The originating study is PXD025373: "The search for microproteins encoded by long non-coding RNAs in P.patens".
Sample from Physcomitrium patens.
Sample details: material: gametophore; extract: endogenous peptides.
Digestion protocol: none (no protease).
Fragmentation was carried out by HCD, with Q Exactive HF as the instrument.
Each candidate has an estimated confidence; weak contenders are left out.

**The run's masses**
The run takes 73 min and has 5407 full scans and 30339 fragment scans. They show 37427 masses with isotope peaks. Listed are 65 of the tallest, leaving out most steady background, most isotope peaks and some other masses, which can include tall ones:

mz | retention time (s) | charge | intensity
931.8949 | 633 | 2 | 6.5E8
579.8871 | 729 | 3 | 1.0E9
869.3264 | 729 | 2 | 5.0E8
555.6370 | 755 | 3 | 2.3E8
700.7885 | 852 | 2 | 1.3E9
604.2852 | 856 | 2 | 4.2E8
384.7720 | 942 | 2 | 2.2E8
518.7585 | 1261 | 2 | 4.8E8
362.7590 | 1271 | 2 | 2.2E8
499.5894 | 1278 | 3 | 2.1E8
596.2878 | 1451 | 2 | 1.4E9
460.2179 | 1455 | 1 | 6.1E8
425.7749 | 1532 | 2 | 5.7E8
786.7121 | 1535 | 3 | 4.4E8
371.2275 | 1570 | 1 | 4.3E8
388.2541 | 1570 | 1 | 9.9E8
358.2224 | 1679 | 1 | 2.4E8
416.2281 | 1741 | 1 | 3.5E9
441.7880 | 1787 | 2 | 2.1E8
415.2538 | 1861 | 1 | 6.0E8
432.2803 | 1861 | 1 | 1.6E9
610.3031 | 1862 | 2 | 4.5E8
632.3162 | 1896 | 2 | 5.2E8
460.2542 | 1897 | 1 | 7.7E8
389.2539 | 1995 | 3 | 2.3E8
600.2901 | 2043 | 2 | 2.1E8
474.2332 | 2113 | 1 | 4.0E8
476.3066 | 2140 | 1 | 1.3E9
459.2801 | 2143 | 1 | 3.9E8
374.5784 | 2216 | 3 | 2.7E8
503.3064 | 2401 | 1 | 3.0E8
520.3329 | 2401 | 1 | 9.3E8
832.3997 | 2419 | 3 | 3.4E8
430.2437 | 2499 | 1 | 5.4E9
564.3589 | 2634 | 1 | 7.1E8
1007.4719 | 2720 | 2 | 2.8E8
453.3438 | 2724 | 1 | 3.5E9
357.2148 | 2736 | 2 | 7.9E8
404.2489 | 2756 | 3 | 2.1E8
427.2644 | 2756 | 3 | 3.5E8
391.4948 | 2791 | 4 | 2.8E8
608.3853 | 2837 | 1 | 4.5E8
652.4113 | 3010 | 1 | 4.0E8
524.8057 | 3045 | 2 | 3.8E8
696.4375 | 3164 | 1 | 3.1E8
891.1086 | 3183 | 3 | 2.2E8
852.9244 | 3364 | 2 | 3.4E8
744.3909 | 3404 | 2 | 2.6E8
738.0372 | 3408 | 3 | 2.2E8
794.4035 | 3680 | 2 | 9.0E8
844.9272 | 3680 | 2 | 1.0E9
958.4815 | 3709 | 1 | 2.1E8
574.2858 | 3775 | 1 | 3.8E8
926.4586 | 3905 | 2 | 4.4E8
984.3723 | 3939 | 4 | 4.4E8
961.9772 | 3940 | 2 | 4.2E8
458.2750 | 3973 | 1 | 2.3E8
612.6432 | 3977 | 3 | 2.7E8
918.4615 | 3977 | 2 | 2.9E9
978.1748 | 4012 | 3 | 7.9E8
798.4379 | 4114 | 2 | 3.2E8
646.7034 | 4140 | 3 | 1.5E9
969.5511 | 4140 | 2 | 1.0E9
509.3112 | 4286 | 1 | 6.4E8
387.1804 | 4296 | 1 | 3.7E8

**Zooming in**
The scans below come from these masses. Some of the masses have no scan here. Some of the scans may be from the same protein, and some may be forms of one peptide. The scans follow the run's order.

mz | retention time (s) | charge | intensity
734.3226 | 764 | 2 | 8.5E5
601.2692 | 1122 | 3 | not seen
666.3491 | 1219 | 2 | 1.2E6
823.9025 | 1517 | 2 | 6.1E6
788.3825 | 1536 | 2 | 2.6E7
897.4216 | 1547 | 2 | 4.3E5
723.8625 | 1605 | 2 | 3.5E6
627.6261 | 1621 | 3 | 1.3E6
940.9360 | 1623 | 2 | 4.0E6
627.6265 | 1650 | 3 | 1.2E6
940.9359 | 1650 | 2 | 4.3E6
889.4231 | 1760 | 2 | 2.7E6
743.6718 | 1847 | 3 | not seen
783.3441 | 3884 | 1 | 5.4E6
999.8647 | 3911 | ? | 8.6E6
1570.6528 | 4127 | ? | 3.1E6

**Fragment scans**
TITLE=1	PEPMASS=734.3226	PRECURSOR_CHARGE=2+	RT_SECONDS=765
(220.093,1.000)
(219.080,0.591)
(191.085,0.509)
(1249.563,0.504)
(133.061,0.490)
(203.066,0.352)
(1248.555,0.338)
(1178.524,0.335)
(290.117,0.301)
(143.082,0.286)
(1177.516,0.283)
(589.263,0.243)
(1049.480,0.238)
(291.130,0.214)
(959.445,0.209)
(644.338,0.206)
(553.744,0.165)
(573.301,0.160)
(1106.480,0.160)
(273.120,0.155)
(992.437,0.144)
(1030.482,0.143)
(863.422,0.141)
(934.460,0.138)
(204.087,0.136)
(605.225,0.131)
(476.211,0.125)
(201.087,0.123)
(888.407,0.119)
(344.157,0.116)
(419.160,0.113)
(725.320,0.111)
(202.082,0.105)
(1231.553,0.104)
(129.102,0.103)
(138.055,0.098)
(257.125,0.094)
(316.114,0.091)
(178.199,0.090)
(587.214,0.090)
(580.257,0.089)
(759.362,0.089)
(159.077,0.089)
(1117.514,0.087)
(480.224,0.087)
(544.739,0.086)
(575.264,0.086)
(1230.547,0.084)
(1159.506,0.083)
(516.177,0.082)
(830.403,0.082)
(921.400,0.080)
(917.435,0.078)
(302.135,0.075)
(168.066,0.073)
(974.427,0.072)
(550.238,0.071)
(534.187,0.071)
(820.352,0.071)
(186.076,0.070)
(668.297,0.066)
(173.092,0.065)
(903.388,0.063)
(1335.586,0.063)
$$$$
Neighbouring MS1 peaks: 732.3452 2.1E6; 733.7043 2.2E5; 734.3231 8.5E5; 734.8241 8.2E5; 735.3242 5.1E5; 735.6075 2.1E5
First choice: SMAEDAKSTAGGAASN (0.99)
Fragment assignments: 133.06 [y1]; 143.08 [int. AA]; 159.08 [int. AS]; 173.09 [int. TA]; 191.09 [a2]; 201.09 [int. AE]; 202.08 [y2-H2O]; 203.07 [y2-NH3]; 219.08 [b2]; 220.09 [y2]; 257.13 [int. AGGA]; 273.12 [y3-H2O]; 290.12 [b3]; 291.13 [y3]; 316.11 [int. AED]; 344.16 [y4-H2O]; 419.16 [b4]; 476.21 [y6]; 516.18 [b5-H2O]; 534.19 [b5]; 544.74 [b12-H2O 2+]; 553.74 [b12 2+]; 580.26 [b13-H2O 2+]; 587.21 [b6-H2O]; 589.26 [b13 2+]; 605.23 [b6]; 668.30 [b15 2+]; 725.32 [parent-H2O 2+]; 820.35 [b8]; 863.42 [y10]; 903.39 [b9-H2O]; 917.44 [y11-NH3]; 921.40 [b9]; 934.46 [y11]; 974.43 [b10-H2O]; 992.44 [b10]; 1049.48 [y12]; 1106.48 [b12]; 1159.51 [b13-H2O]; 1177.52 [b13]; 1178.52 [y13]; 1230.55 [b14-H2O]; 1231.55 [y14-H2O]; 1248.56 [b14]; 1249.56 [y14]; 1335.59 [b15]

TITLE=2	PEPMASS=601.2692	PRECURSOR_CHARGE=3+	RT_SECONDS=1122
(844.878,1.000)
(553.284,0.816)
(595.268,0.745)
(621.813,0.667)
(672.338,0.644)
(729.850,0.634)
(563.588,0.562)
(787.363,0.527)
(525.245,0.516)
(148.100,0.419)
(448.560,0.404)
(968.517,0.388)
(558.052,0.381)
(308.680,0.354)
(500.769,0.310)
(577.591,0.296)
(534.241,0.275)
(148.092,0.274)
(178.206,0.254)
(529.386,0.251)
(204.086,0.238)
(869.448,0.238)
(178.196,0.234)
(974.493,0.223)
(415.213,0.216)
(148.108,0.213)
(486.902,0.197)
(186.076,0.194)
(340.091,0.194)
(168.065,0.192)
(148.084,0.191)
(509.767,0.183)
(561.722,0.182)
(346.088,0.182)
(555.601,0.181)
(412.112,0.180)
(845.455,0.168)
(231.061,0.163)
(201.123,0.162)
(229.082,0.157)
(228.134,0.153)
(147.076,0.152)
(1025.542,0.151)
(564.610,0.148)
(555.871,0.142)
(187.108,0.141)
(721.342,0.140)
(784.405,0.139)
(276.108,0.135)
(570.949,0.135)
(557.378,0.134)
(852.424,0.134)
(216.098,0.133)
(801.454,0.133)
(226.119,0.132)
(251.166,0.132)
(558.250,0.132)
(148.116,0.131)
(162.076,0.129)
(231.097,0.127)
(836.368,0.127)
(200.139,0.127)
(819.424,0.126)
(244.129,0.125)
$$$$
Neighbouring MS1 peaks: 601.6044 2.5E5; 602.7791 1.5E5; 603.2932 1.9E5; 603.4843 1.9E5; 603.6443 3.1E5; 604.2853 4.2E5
First choice: [Acetyl]-ADDDTHSSSVEDRVRA (0.99)
Fragment assignments: 229.08 [b2]; 251.17 [y4 2+]; 308.68 [y5 2+]; 346.09 [int. DDD]; 486.90 [y13 3+]; 509.77 [y9 2+]; 525.25 [y14 3+]; 553.28 [y10 2+]; 563.59 [y15 3+]; 595.27 [parent-H2O 3+]; 621.81 [y11 2+]; 672.34 [y12 2+]; 721.34 [y13-NH3 2+]; 729.85 [y13 2+]; 787.36 [y14 2+]; 836.37 [y15-NH3 2+]; 844.88 [y15 2+]

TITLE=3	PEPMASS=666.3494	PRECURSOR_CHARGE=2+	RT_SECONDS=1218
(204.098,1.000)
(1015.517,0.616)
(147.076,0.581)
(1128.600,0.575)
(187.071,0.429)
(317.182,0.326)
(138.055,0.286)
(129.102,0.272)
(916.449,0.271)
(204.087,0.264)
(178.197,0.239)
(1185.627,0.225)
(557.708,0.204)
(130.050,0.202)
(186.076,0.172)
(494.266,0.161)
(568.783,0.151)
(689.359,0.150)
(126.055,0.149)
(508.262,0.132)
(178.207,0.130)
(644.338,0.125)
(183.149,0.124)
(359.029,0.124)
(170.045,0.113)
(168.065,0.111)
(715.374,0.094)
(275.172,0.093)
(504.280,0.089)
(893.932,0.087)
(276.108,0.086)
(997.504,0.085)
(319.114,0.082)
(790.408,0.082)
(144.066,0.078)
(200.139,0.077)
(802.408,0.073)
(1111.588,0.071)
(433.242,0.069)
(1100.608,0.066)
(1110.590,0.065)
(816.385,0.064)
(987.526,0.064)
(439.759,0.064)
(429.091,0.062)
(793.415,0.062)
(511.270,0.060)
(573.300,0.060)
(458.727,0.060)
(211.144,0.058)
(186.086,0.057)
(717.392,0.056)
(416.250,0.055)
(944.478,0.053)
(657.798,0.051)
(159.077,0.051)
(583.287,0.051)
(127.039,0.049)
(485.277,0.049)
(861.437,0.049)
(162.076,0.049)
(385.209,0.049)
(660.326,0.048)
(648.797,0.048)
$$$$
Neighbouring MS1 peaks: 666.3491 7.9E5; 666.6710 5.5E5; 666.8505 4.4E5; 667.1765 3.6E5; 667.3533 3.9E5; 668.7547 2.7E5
First choice: AKSTAGGAASNVLGQ (0.99)
Fragment assignments: 130.05 [y1-NH3]; 147.08 [y1]; 159.08 [int. AS]; 186.09 [y2-H2O]; 187.07 [y2-NH3]; 200.14 [b2]; 204.10 [y2]; 317.18 [y3]; 416.25 [y4]; 458.73 [b11 2+]; 508.26 [b12 2+]; 573.30 [b7]; 644.34 [b8]; 715.37 [b9]; 802.41 [b10]; 916.45 [b11]; 944.48 [y11]; 987.53 [a12]; 997.50 [b12-H2O]; 1015.52 [b12]; 1100.61 [a13]; 1110.59 [b13-H2O]; 1111.59 [b13-H2O 13C]; 1128.60 [b13]; 1185.63 [b14]

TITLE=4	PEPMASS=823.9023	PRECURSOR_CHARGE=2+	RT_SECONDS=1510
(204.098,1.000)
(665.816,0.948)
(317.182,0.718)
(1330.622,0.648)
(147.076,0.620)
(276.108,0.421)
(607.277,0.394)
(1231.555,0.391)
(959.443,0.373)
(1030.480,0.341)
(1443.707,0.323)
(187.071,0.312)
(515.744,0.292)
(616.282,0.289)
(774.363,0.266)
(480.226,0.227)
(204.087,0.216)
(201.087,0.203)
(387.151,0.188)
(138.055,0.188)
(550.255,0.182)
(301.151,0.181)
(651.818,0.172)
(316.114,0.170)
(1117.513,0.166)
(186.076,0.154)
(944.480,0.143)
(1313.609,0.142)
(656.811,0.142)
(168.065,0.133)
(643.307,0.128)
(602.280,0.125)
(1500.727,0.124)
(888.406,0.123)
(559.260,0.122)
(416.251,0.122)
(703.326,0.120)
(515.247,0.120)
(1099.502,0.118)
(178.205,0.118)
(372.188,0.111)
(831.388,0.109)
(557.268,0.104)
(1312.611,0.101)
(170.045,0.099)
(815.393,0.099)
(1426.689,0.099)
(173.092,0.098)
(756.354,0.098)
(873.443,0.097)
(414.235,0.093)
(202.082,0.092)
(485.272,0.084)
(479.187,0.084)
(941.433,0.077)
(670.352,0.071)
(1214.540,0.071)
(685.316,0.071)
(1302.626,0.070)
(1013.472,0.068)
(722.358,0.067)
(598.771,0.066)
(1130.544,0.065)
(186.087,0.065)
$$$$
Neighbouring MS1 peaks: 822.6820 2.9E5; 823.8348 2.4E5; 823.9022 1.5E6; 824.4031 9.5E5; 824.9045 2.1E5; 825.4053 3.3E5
Compared with scan 3, this peptide measures about 315.11 Da heavier. Recurring here: scan 3's y1, y2, y3, y4 and y11. Shifted by that mass: that scan's b2 to 515.25 (b5 here), b7 to 888.41 (b10 here), b8 to 959.44 (b11 here), b9 to 1030.48 (b12 here), b10 to 1117.51 (b13 here).
First choice: AEDAKSTAGGAASNVLGQ (0.99)
Fragment assignments: 147.08 [y1]; 173.09 [a2]; 186.09 [y2-H2O]; 187.07 [y2-NH3]; 201.09 [b2]; 202.08 [int. SN]; 204.10 [y2]; 301.15 [int. SNV]; 316.11 [b3]; 317.18 [y3]; 372.19 [int. ASNV]; 387.15 [b4]; 414.24 [int. SNVL]; 416.25 [y4]; 480.23 [b11 2+]; 515.25 [b5]; 515.74 [b12 2+]; 550.26 [b13-H2O 2+]; 559.26 [b13 2+]; 602.28 [b6]; 607.28 [b14-H2O 2+]; 616.28 [b14 2+]; 656.81 [b15-H2O 2+]; 665.82 [b15 2+]; 670.35 [y7-H2O]; 685.32 [b7-H2O]; 703.33 [b7]; 722.36 [b16 2+]; 756.35 [b8-H2O]; 774.36 [b8]; 815.39 [parent-NH3 2+]; 831.39 [b9]; 873.44 [y10]; 888.41 [b10]; 941.43 [b11-H2O]; 944.48 [y11]; 959.44 [b11]; 1030.48 [b12]; 1099.50 [b13-H2O]; 1117.51 [b13]; 1214.54 [b14-NH3]; 1231.56 [b14]; 1302.63 [a15]; 1312.61 [b15-H2O]; 1313.61 [b15-NH3]; 1330.62 [b15]; 1426.69 [b16-NH3]; 1443.71 [b16]; 1500.73 [b17]

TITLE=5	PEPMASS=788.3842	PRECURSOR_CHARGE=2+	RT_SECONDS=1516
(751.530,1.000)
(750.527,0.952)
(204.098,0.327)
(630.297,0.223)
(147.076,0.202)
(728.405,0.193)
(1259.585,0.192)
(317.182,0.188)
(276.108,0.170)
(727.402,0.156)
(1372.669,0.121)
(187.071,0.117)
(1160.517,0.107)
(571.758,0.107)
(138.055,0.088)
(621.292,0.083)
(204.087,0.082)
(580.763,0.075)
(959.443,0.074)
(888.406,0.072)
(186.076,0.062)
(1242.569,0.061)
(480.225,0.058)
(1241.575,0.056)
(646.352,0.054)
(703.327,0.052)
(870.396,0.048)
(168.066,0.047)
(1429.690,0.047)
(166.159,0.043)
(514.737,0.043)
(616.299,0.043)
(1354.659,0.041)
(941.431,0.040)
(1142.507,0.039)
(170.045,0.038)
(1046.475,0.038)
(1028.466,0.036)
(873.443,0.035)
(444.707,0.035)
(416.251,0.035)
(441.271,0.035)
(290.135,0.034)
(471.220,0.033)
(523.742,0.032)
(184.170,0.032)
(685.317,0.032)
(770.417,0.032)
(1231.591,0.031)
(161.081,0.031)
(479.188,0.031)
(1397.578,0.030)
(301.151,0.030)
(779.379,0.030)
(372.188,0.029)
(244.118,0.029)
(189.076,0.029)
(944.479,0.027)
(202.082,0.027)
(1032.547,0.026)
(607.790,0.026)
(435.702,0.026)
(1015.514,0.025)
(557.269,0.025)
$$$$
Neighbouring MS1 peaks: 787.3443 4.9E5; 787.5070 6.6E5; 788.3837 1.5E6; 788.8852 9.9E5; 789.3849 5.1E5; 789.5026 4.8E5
Compared with scan 4, the neutral mass is about 71.04 Da lighter. The peaks in common include that scan's y1, y2, y3, y4, y10 and y11. Shifted by that mass, divided by the ion's charge: scan 4's b8 to 703.33 (b7 here), b11 to 888.41 (b10 here), b11 2+ to 444.71 (b10 2+ here), b12 to 959.44 (b11 here), b12 2+ to 480.23 (b11 2+ here).
First choice: EDAKSTAGGAASNVLGQ (0.99)
Fragment assignments: 147.08 [y1]; 187.07 [y2-NH3]; 202.08 [int. SN]; 204.10 [y2]; 301.15 [int. SNV]; 317.18 [y3]; 372.19 [int. ASNV]; 416.25 [y4]; 435.70 [b10-H2O 2+]; 444.71 [b10 2+]; 471.22 [b11-H2O 2+]; 480.23 [b11 2+]; 514.74 [b12-H2O 2+]; 523.74 [b12 2+]; 571.76 [b13-H2O 2+]; 580.76 [b13 2+]; 621.29 [b14-H2O 2+]; 630.30 [b14 2+]; 685.32 [b7-H2O]; 703.33 [b7]; 779.38 [parent-H2O 2+]; 870.40 [b10-H2O]; 873.44 [y10]; 888.41 [b10]; 941.43 [b11-H2O]; 944.48 [y11]; 959.44 [b11]; 1028.47 [b12-H2O]; 1046.48 [b12]; 1142.51 [b13-H2O]; 1160.52 [b13]; 1231.59 [a14]; 1241.58 [b14-H2O]; 1242.57 [b14-NH3]; 1259.59 [b14]; 1354.66 [b15-H2O]; 1372.67 [b15]; 1429.69 [b16]

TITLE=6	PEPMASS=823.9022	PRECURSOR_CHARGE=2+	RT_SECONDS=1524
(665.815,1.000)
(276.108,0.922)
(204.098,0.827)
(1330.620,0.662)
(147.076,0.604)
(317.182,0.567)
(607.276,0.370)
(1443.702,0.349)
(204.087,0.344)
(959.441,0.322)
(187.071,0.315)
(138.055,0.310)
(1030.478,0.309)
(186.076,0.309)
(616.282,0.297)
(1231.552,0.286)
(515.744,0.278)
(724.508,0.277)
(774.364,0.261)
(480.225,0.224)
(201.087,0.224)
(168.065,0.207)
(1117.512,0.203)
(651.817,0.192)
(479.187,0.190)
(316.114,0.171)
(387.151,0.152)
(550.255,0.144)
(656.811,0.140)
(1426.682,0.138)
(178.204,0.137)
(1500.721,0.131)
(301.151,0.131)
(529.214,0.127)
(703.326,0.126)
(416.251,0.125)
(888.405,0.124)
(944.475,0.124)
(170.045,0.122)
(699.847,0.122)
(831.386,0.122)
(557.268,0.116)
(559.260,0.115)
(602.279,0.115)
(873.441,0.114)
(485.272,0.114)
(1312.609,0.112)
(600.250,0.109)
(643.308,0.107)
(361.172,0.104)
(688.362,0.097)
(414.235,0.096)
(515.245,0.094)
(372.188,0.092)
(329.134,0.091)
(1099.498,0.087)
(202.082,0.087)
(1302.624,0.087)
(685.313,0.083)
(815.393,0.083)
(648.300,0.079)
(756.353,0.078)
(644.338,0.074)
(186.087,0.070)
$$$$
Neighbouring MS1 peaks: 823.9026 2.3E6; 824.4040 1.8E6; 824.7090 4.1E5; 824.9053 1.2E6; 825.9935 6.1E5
The same precursor as scan 4 and at about the same time. Shared peaks include that scan's b16, b17, y1, y2, y3, y4, y10 and y11.
First choice: AEDAKSTAGGAASNVLGQ (0.99)
Fragment assignments: 147.08 [y1]; 186.09 [y2-H2O]; 187.07 [y2-NH3]; 201.09 [b2]; 202.08 [int. SN]; 204.10 [y2]; 301.15 [int. SNV]; 316.11 [b3]; 317.18 [y3]; 372.19 [int. ASNV]; 387.15 [b4]; 414.24 [int. SNVL]; 416.25 [y4]; 480.23 [b11 2+]; 515.25 [b5]; 515.74 [b12 2+]; 550.26 [b13-H2O 2+]; 559.26 [b13 2+]; 602.28 [b6]; 607.28 [b14-H2O 2+]; 616.28 [b14 2+]; 656.81 [b15-H2O 2+]; 665.82 [b15 2+]; 685.31 [b7-H2O]; 688.36 [y7]; 703.33 [b7]; 756.35 [b8-H2O]; 774.36 [b8]; 815.39 [parent-NH3 2+]; 831.39 [b9]; 873.44 [y10]; 888.41 [b10]; 944.48 [y11]; 959.44 [b11]; 1030.48 [b12]; 1099.50 [b13-H2O]; 1117.51 [b13]; 1231.55 [b14]; 1302.62 [a15]; 1312.61 [b15-H2O]; 1330.62 [b15]; 1426.68 [b16-NH3]; 1443.70 [b16]; 1500.72 [b17]

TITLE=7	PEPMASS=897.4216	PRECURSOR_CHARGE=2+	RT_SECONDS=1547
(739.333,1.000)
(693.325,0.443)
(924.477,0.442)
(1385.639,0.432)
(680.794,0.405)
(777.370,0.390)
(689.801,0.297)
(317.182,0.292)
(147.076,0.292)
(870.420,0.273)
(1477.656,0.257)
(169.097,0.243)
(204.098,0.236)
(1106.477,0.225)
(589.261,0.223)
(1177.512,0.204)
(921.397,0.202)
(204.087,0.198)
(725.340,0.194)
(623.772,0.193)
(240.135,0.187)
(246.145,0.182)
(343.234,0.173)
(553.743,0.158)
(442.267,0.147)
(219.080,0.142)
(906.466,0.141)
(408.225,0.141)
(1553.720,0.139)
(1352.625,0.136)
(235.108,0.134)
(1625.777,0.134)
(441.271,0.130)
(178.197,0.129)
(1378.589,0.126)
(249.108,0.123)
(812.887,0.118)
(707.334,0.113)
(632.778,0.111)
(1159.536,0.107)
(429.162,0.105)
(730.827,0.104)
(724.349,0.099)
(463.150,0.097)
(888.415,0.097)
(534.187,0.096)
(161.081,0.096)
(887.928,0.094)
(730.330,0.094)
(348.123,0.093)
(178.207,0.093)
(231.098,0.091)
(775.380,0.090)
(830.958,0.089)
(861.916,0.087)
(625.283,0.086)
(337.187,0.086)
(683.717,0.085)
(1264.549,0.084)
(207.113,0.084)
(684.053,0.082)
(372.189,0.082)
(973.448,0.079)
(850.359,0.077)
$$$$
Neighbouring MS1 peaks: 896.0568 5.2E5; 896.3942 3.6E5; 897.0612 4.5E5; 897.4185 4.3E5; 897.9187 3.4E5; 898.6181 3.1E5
Against scan 4, the neutral mass is about 147.04 Da heavier. Shared peaks include that scan's y1, y2 and y3. Shifted by that mass: that scan's b2 to 348.12 (b3 here), b3 to 463.15 (b4 here), b4 to 534.19 (b5 here), b7 to 850.36 (b8 here), b8 to 921.40 (b9 here).
First choice: M[Oxidation]AEDAKSTAGGAASNVLGQ (0.99)
Fragment assignments: 147.08 [y1]; 204.10 [y2]; 219.08 [b2]; 317.18 [y3]; 348.12 [b3]; 372.19 [int. ASNV]; 463.15 [b4]; 534.19 [b5]; 553.74 [b12 2+]; 589.26 [b13 2+]; 623.77 [b14-H2O 2+]; 632.78 [b14 2+]; 680.79 [b15-H2O 2+]; 689.80 [b15 2+]; 730.33 [b16-H2O 2+]; 730.83 [b16-NH3 2+]; 739.33 [b16 2+]; 850.36 [b8]; 888.42 [parent-H2O 2+]; 921.40 [b9]; 1106.48 [b12]; 1177.51 [b13]; 1264.55 [b14]; 1378.59 [b15]; 1477.66 [b16]
Probably mixed in: APAPAPESVDDEEAAPVK (2+, m/z 896.93): 169.10 [b2]; 240.14 [b3]; 337.19 [b4]; 343.23 [y3]; 408.23 [b5]; 973.45 [y9]; 1385.64 [y13]

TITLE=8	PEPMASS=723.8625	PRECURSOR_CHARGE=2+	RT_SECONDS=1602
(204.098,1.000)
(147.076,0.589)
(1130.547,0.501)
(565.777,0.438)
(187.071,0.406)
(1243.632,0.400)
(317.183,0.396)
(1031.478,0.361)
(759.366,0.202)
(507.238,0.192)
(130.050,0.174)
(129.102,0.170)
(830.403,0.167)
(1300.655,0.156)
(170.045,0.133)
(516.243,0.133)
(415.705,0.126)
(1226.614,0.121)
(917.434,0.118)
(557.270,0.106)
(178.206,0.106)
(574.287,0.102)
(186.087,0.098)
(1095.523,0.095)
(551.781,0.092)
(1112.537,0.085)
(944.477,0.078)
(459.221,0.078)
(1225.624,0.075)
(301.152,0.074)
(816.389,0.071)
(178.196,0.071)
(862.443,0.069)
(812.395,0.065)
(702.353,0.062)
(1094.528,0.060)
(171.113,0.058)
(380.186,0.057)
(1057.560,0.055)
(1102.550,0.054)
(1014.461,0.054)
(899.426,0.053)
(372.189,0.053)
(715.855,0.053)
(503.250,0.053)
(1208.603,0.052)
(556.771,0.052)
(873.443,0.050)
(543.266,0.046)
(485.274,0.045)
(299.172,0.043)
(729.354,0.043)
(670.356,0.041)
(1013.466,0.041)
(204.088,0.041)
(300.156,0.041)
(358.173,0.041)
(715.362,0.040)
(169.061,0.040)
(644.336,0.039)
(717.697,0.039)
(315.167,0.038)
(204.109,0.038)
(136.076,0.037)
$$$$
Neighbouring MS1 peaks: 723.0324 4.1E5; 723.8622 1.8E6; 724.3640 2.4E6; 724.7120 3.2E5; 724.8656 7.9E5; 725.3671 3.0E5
Against scan 3, the neutral mass is about 115.03 Da heavier. Recurring here: that scan's y1, y2, y3 and y11. Moved by the same mass: scan 3's b2 to 315.17 (b3 here), b8 to 759.37 (b9 here), b9 to 830.40 (b10 here), b10 to 917.43 (b11 here), b11 to 1031.48 (b12 here).
First choice: DAKSTAGGAASNVLGQ (0.99)
Fragment assignments: 130.05 [y1-NH3]; 147.08 [y1]; 169.06 [b2-H2O]; 171.11 [int. LG]; 186.09 [y2-H2O]; 187.07 [b2]; 204.10 [y2]; 299.17 [y3-H2O]; 300.16 [y3-NH3]; 301.15 [int. SNV]; 315.17 [b3]; 317.18 [y3]; 372.19 [int. ASNV]; 380.19 [b9 2+]; 415.71 [b10 2+]; 459.22 [b11 2+]; 503.25 [b5]; 507.24 [b12-H2O 2+]; 516.24 [b12 2+]; 556.77 [b13-H2O 2+]; 565.78 [b13 2+]; 574.29 [b6]; 670.36 [y7-H2O]; 759.37 [b9]; 812.40 [b10-H2O]; 830.40 [b10]; 873.44 [y10]; 899.43 [b11-H2O]; 917.43 [b11]; 944.48 [y11]; 1013.47 [b12-H2O]; 1031.48 [b12]; 1102.55 [a13]; 1112.54 [b13-H2O]; 1130.55 [b13]; 1225.62 [b14-H2O]; 1226.61 [b14-NH3]; 1243.63 [b14]; 1300.66 [b15]

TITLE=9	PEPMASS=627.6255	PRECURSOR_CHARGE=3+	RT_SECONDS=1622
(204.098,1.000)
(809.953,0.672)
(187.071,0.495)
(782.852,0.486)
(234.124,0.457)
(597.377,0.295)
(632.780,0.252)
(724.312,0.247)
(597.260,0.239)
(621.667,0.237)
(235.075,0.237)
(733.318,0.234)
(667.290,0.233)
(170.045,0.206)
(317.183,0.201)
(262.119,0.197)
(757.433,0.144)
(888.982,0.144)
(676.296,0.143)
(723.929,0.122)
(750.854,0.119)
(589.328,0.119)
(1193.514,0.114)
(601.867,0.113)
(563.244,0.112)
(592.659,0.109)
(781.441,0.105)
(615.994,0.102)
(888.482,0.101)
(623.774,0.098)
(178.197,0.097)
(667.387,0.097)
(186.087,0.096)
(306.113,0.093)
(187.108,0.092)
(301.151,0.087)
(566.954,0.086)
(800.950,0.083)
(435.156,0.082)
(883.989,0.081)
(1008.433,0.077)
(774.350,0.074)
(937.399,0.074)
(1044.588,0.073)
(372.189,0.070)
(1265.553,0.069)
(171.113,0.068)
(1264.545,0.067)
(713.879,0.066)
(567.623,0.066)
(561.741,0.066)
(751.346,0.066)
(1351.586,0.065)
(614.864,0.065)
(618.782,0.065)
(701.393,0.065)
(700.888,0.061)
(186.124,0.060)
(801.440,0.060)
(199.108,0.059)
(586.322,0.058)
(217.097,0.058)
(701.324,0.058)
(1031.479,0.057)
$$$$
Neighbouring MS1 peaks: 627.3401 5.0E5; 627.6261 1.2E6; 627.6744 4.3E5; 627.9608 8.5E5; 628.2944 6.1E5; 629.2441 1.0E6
Against scan 7, this peptide measures about 87.03 Da heavier. Recurring here: that scan's y2 and y3. Shifted by that mass: scan 7's b2 to 306.11 (b3 here), b3 to 435.16 (b4 here), b8 to 937.40 (b9 here), b9 to 1008.43 (b10 here), b12 to 1193.51 (b13 here).
First choice: SM[Oxidation]AEDAKSTAGGAASNVLGQ (0.99)
Fragment assignments: 171.11 [int. LG]; 186.09 [y2-H2O]; 187.07 [y2-NH3]; 204.10 [y2]; 235.08 [b2]; 301.15 [int. SNV]; 306.11 [b3]; 317.18 [y3]; 372.19 [int. ASNV]; 435.16 [b4]; 561.74 [b12 2+]; 597.26 [b13 2+]; 623.77 [b14-H2O 2+]; 632.78 [b14 2+]; 667.29 [b15-H2O 2+]; 676.30 [b15 2+]; 724.31 [b16-H2O 2+]; 733.32 [b16 2+]; 782.85 [b17 2+]; 937.40 [b9]; 1008.43 [b10]; 1193.51 [b13]; 1264.55 [b14]; 1265.55 [b14 13C]; 1351.59 [b15]

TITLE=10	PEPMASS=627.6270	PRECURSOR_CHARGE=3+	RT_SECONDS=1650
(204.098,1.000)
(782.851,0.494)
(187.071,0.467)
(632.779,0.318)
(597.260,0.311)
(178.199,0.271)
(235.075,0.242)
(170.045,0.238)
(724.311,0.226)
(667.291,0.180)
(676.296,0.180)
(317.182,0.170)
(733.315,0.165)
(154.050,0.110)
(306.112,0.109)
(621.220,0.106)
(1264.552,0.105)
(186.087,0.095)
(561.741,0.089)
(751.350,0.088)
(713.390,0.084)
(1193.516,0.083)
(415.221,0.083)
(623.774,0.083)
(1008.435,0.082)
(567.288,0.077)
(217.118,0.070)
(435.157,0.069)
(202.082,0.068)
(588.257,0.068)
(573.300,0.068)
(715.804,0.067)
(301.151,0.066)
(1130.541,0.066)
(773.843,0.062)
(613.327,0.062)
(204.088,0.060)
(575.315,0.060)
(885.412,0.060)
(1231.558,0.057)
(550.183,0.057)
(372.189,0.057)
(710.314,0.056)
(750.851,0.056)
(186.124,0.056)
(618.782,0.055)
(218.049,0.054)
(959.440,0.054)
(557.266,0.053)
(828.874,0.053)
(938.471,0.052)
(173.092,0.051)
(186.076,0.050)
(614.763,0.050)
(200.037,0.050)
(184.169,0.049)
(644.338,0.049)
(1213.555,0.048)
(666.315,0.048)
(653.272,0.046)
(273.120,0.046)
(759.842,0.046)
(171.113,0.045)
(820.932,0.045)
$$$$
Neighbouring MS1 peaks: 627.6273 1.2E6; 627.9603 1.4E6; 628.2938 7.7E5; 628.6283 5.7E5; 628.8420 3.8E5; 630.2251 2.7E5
Same precursor as scan 9 and at about the same time. The peaks in common include scan 9's b13 2+, b14, b14 2+, b15 2+, b16 2+, b17 2+, y2 and y3.
First choice: SM[Oxidation]AEDAKSTAGGAASNVLGQ (0.99)
Fragment assignments: 171.11 [int. LG]; 173.09 [int. TA]; 186.09 [y2-H2O]; 187.07 [y2-NH3]; 202.08 [int. SN]; 204.10 [y2]; 235.08 [b2]; 273.12 [int. ASN]; 301.15 [int. SNV]; 306.11 [b3]; 317.18 [y3]; 372.19 [int. ASNV]; 435.16 [b4]; 550.18 [b5]; 561.74 [b12 2+]; 588.26 [b13-H2O 2+]; 597.26 [b13 2+]; 621.22 [b6]; 623.77 [b14-H2O 2+]; 632.78 [b14 2+]; 667.29 [b15-H2O 2+]; 676.30 [b15 2+]; 724.31 [b16-H2O 2+]; 733.32 [b16 2+]; 773.84 [b17-H2O 2+]; 782.85 [b17 2+]; 1008.44 [b10]; 1193.52 [b13]; 1264.55 [b14]

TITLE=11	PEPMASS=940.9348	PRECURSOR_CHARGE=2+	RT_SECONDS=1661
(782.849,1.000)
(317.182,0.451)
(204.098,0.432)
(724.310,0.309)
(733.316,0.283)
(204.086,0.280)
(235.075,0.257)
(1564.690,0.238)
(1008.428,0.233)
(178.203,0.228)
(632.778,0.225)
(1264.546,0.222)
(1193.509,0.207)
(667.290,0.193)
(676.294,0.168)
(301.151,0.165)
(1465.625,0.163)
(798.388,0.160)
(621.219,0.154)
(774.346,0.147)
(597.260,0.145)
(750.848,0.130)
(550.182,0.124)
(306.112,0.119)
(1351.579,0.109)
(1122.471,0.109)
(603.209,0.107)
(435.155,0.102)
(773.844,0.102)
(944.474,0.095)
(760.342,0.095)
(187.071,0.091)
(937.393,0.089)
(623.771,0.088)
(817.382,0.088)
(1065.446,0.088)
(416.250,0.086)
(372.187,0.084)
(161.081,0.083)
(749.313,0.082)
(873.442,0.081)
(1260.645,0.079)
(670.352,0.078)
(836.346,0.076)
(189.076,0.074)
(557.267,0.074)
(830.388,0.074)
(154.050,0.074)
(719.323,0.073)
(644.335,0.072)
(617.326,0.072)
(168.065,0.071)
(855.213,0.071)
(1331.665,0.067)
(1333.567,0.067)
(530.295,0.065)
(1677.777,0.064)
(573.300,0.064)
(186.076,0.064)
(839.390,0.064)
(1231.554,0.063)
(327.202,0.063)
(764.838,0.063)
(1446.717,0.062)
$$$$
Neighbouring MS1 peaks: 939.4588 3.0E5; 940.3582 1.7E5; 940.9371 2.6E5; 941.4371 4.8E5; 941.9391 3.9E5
The same neutral mass as scan 9, at another charge. Recurring here: that scan's b14, b14 2+, b15, b15 2+, b16 2+, b17 2+, y2 and y3.
First choice: SM[Oxidation]AEDAKSTAGGAASNVLGQ (0.99)
Fragment assignments: 187.07 [y2-NH3]; 204.10 [y2]; 235.08 [b2]; 301.15 [int. SNV]; 306.11 [b3]; 317.18 [y3]; 327.20 [int. NVL]; 372.19 [int. ASNV]; 416.25 [y4]; 435.16 [b4]; 530.30 [y5]; 550.18 [b5]; 597.26 [b13 2+]; 603.21 [b6-H2O]; 617.33 [y6]; 621.22 [b6]; 623.77 [b14-H2O 2+]; 632.78 [b14 2+]; 667.29 [b15-H2O 2+]; 670.35 [y7-H2O]; 676.29 [b15 2+]; 724.31 [b16-H2O 2+]; 733.32 [b16 2+]; 749.31 [b7]; 773.84 [b17-H2O 2+]; 774.35 [b17-H2O 2+ 13C]; 782.85 [b17 2+]; 830.39 [b18-H2O 2+]; 836.35 [b8]; 839.39 [b18 2+]; 873.44 [y10]; 937.39 [b9]; 944.47 [y11]; 1008.43 [b10]; 1065.45 [b11]; 1122.47 [b12]; 1193.51 [b13]; 1260.65 [y14]; 1264.55 [b14]; 1333.57 [b15-H2O]; 1351.58 [b15]; 1446.72 [y16]; 1465.63 [b16]; 1564.69 [b17]; 1677.78 [b18]

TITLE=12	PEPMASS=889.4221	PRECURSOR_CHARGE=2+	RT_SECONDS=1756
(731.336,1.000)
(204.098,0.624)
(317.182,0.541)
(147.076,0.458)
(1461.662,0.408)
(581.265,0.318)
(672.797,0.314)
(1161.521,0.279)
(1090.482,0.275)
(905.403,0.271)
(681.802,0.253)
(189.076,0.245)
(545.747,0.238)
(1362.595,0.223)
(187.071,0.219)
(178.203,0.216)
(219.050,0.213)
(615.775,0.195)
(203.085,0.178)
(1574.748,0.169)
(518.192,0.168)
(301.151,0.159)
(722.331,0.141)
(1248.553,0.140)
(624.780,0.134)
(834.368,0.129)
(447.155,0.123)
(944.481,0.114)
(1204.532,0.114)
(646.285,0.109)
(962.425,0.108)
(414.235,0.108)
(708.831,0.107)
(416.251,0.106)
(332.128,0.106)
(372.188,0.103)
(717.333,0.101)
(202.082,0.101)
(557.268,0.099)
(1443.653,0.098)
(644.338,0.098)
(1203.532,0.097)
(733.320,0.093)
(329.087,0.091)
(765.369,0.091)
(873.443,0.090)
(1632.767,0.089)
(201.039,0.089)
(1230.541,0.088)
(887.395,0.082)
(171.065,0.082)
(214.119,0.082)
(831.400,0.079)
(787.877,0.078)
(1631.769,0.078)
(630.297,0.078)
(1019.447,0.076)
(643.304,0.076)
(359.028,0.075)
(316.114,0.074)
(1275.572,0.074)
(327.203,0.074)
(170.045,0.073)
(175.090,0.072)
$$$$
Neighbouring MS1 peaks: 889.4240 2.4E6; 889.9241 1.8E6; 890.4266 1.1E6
Compared with scan 7, the neutral mass is about 16.00 Da lighter. Recurring here: that scan's y1, y2 and y3. Shifted by that mass: that scan's b2 to 203.09, b3 to 332.13, b4 to 447.16, b5 to 518.19, b8 to 834.37.
First choice: MAEDAKSTAGGAASNVLGQ (0.99)
Fragment assignments: 147.08 [y1]; 175.09 [a2]; 187.07 [y2-NH3]; 202.08 [int. SN]; 203.09 [b2]; 204.10 [y2]; 214.12 [int. NV]; 301.15 [int. SNV]; 316.11 [int. AED]; 317.18 [y3]; 327.20 [int. NVL]; 332.13 [b3]; 372.19 [int. ASNV]; 414.24 [int. SNVL]; 416.25 [y4]; 447.16 [b4]; 518.19 [b5]; 545.75 [b12 2+]; 581.27 [b13 2+]; 615.78 [b14-H2O 2+]; 624.78 [b14 2+]; 646.29 [b6]; 672.80 [b15-H2O 2+]; 681.80 [b15 2+]; 722.33 [b16-H2O 2+]; 731.34 [b16 2+]; 733.32 [b7]; 787.88 [b17 2+]; 834.37 [b8]; 873.44 [y10]; 887.40 [b9-H2O]; 905.40 [b9]; 944.48 [y11]; 962.43 [b10]; 1019.45 [b11]; 1090.48 [b12]; 1161.52 [b13]; 1230.54 [b14-H2O]; 1248.55 [b14]; 1362.60 [b15]; 1443.65 [b16-H2O]; 1461.66 [b16]; 1574.75 [b17]; 1631.77 [b18]; 1632.77 [b18 13C]

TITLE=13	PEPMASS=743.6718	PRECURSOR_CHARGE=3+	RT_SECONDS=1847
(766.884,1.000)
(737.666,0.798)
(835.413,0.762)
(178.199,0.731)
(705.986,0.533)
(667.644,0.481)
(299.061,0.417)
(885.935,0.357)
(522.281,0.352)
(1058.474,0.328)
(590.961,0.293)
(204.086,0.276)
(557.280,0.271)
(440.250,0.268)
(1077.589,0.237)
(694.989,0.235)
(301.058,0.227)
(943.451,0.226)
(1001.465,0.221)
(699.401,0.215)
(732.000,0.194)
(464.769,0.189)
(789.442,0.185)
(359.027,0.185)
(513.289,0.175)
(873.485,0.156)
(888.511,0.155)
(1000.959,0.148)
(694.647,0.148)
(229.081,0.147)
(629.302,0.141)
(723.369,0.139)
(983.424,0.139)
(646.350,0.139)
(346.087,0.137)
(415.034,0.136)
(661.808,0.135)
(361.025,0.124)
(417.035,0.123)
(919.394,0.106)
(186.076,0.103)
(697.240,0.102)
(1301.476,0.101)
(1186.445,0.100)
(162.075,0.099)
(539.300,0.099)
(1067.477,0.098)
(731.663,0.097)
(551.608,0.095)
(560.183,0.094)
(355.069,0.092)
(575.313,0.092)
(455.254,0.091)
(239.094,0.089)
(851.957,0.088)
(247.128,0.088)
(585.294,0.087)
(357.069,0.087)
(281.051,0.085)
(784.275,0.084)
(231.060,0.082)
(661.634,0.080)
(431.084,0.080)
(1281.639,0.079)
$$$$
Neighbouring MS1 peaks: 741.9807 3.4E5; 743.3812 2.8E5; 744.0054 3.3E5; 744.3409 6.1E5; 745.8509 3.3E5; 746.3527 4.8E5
Compared with scan 2, the neutral mass is about 427.21 Da heavier. The peaks in common include that scan's b2. Moved by the same mass, divided by the ion's charge: that scan's y4 2+ to 464.77 (y8 2+ here), y5 2+ to 522.28 (y9 2+ here), y9 2+ to 723.37 (y13 2+ here), y10 2+ to 766.88 (y14 2+ here), y11 2+ to 835.41 (y15 2+ here).
First choice: [Acetyl]-ADDDTHSSSVEDRVRAAQVE (0.99)
Fragment assignments: 229.08 [b2]; 247.13 [y2]; 346.09 [int. DDD]; 464.77 [y8 2+]; 522.28 [y9 2+]; 560.18 [b5]; 629.30 [y17 3+]; 667.64 [y18 3+]; 697.24 [b6]; 705.99 [y19 3+]; 723.37 [y13 2+]; 737.67 [parent-H2O 3+]; 766.88 [y14 2+]; 784.28 [b7]; 835.41 [y15 2+]; 885.94 [y16 2+]; 919.39 [b17-NH3 2+]; 943.45 [y17 2+]; 983.42 [b18-NH3 2+]; 1000.96 [y18 2+]; 1001.47 [y18 2+ 13C]; 1058.47 [y19 2+]; 1186.45 [b11]; 1301.48 [b12]

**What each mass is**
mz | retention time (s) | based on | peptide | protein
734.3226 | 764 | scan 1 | SMAEDAKSTAGGAASN | Uncharacterized protein (A9RXR2)
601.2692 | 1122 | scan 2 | [Acetyl]-ADDDTHSSSVEDRVRA | Cytochrome c-type biogenesis protein (A9S818)
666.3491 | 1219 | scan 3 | AKSTAGGAASNVLGQ | Uncharacterized protein (A9RXR2)
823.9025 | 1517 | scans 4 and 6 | AEDAKSTAGGAASNVLGQ | Uncharacterized protein (A9RXR2)
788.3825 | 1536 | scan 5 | EDAKSTAGGAASNVLGQ | Uncharacterized protein (A9RXR2)
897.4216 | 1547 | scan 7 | M[Oxidation]AEDAKSTAGGAASNVLGQ | Uncharacterized protein (A9RXR2)
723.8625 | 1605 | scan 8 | DAKSTAGGAASNVLGQ | Uncharacterized protein (A9RXR2)
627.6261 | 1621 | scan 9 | SM[Oxidation]AEDAKSTAGGAASNVLGQ | Uncharacterized protein (A9RXR2)
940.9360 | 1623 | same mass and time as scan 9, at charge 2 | SM[Oxidation]AEDAKSTAGGAASNVLGQ | Uncharacterized protein (A9RXR2)
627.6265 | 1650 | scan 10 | SM[Oxidation]AEDAKSTAGGAASNVLGQ | Uncharacterized protein (A9RXR2)
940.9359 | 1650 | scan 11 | SM[Oxidation]AEDAKSTAGGAASNVLGQ | Uncharacterized protein (A9RXR2)
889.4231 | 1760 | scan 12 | MAEDAKSTAGGAASNVLGQ | Uncharacterized protein (A9RXR2)
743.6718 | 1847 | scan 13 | [Acetyl]-ADDDTHSSSVEDRVRAAQVE | Cytochrome c-type biogenesis protein (A9S818)
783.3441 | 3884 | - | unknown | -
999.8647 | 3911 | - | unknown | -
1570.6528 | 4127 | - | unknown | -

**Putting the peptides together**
- Scans 1, 3, 4, 5, 6, 7, 8, 9, 10, 11 and 12: 7 peptides of Uncharacterized protein (LOC112291085, A9RXR2). These scans cover residues 287-306 of its 306 residues.
- Scans 2 and 13: 2 peptides of Cytochrome c-type biogenesis protein (LOC112280118, A9S818). These scans cover residues 2-21 of its 162 residues.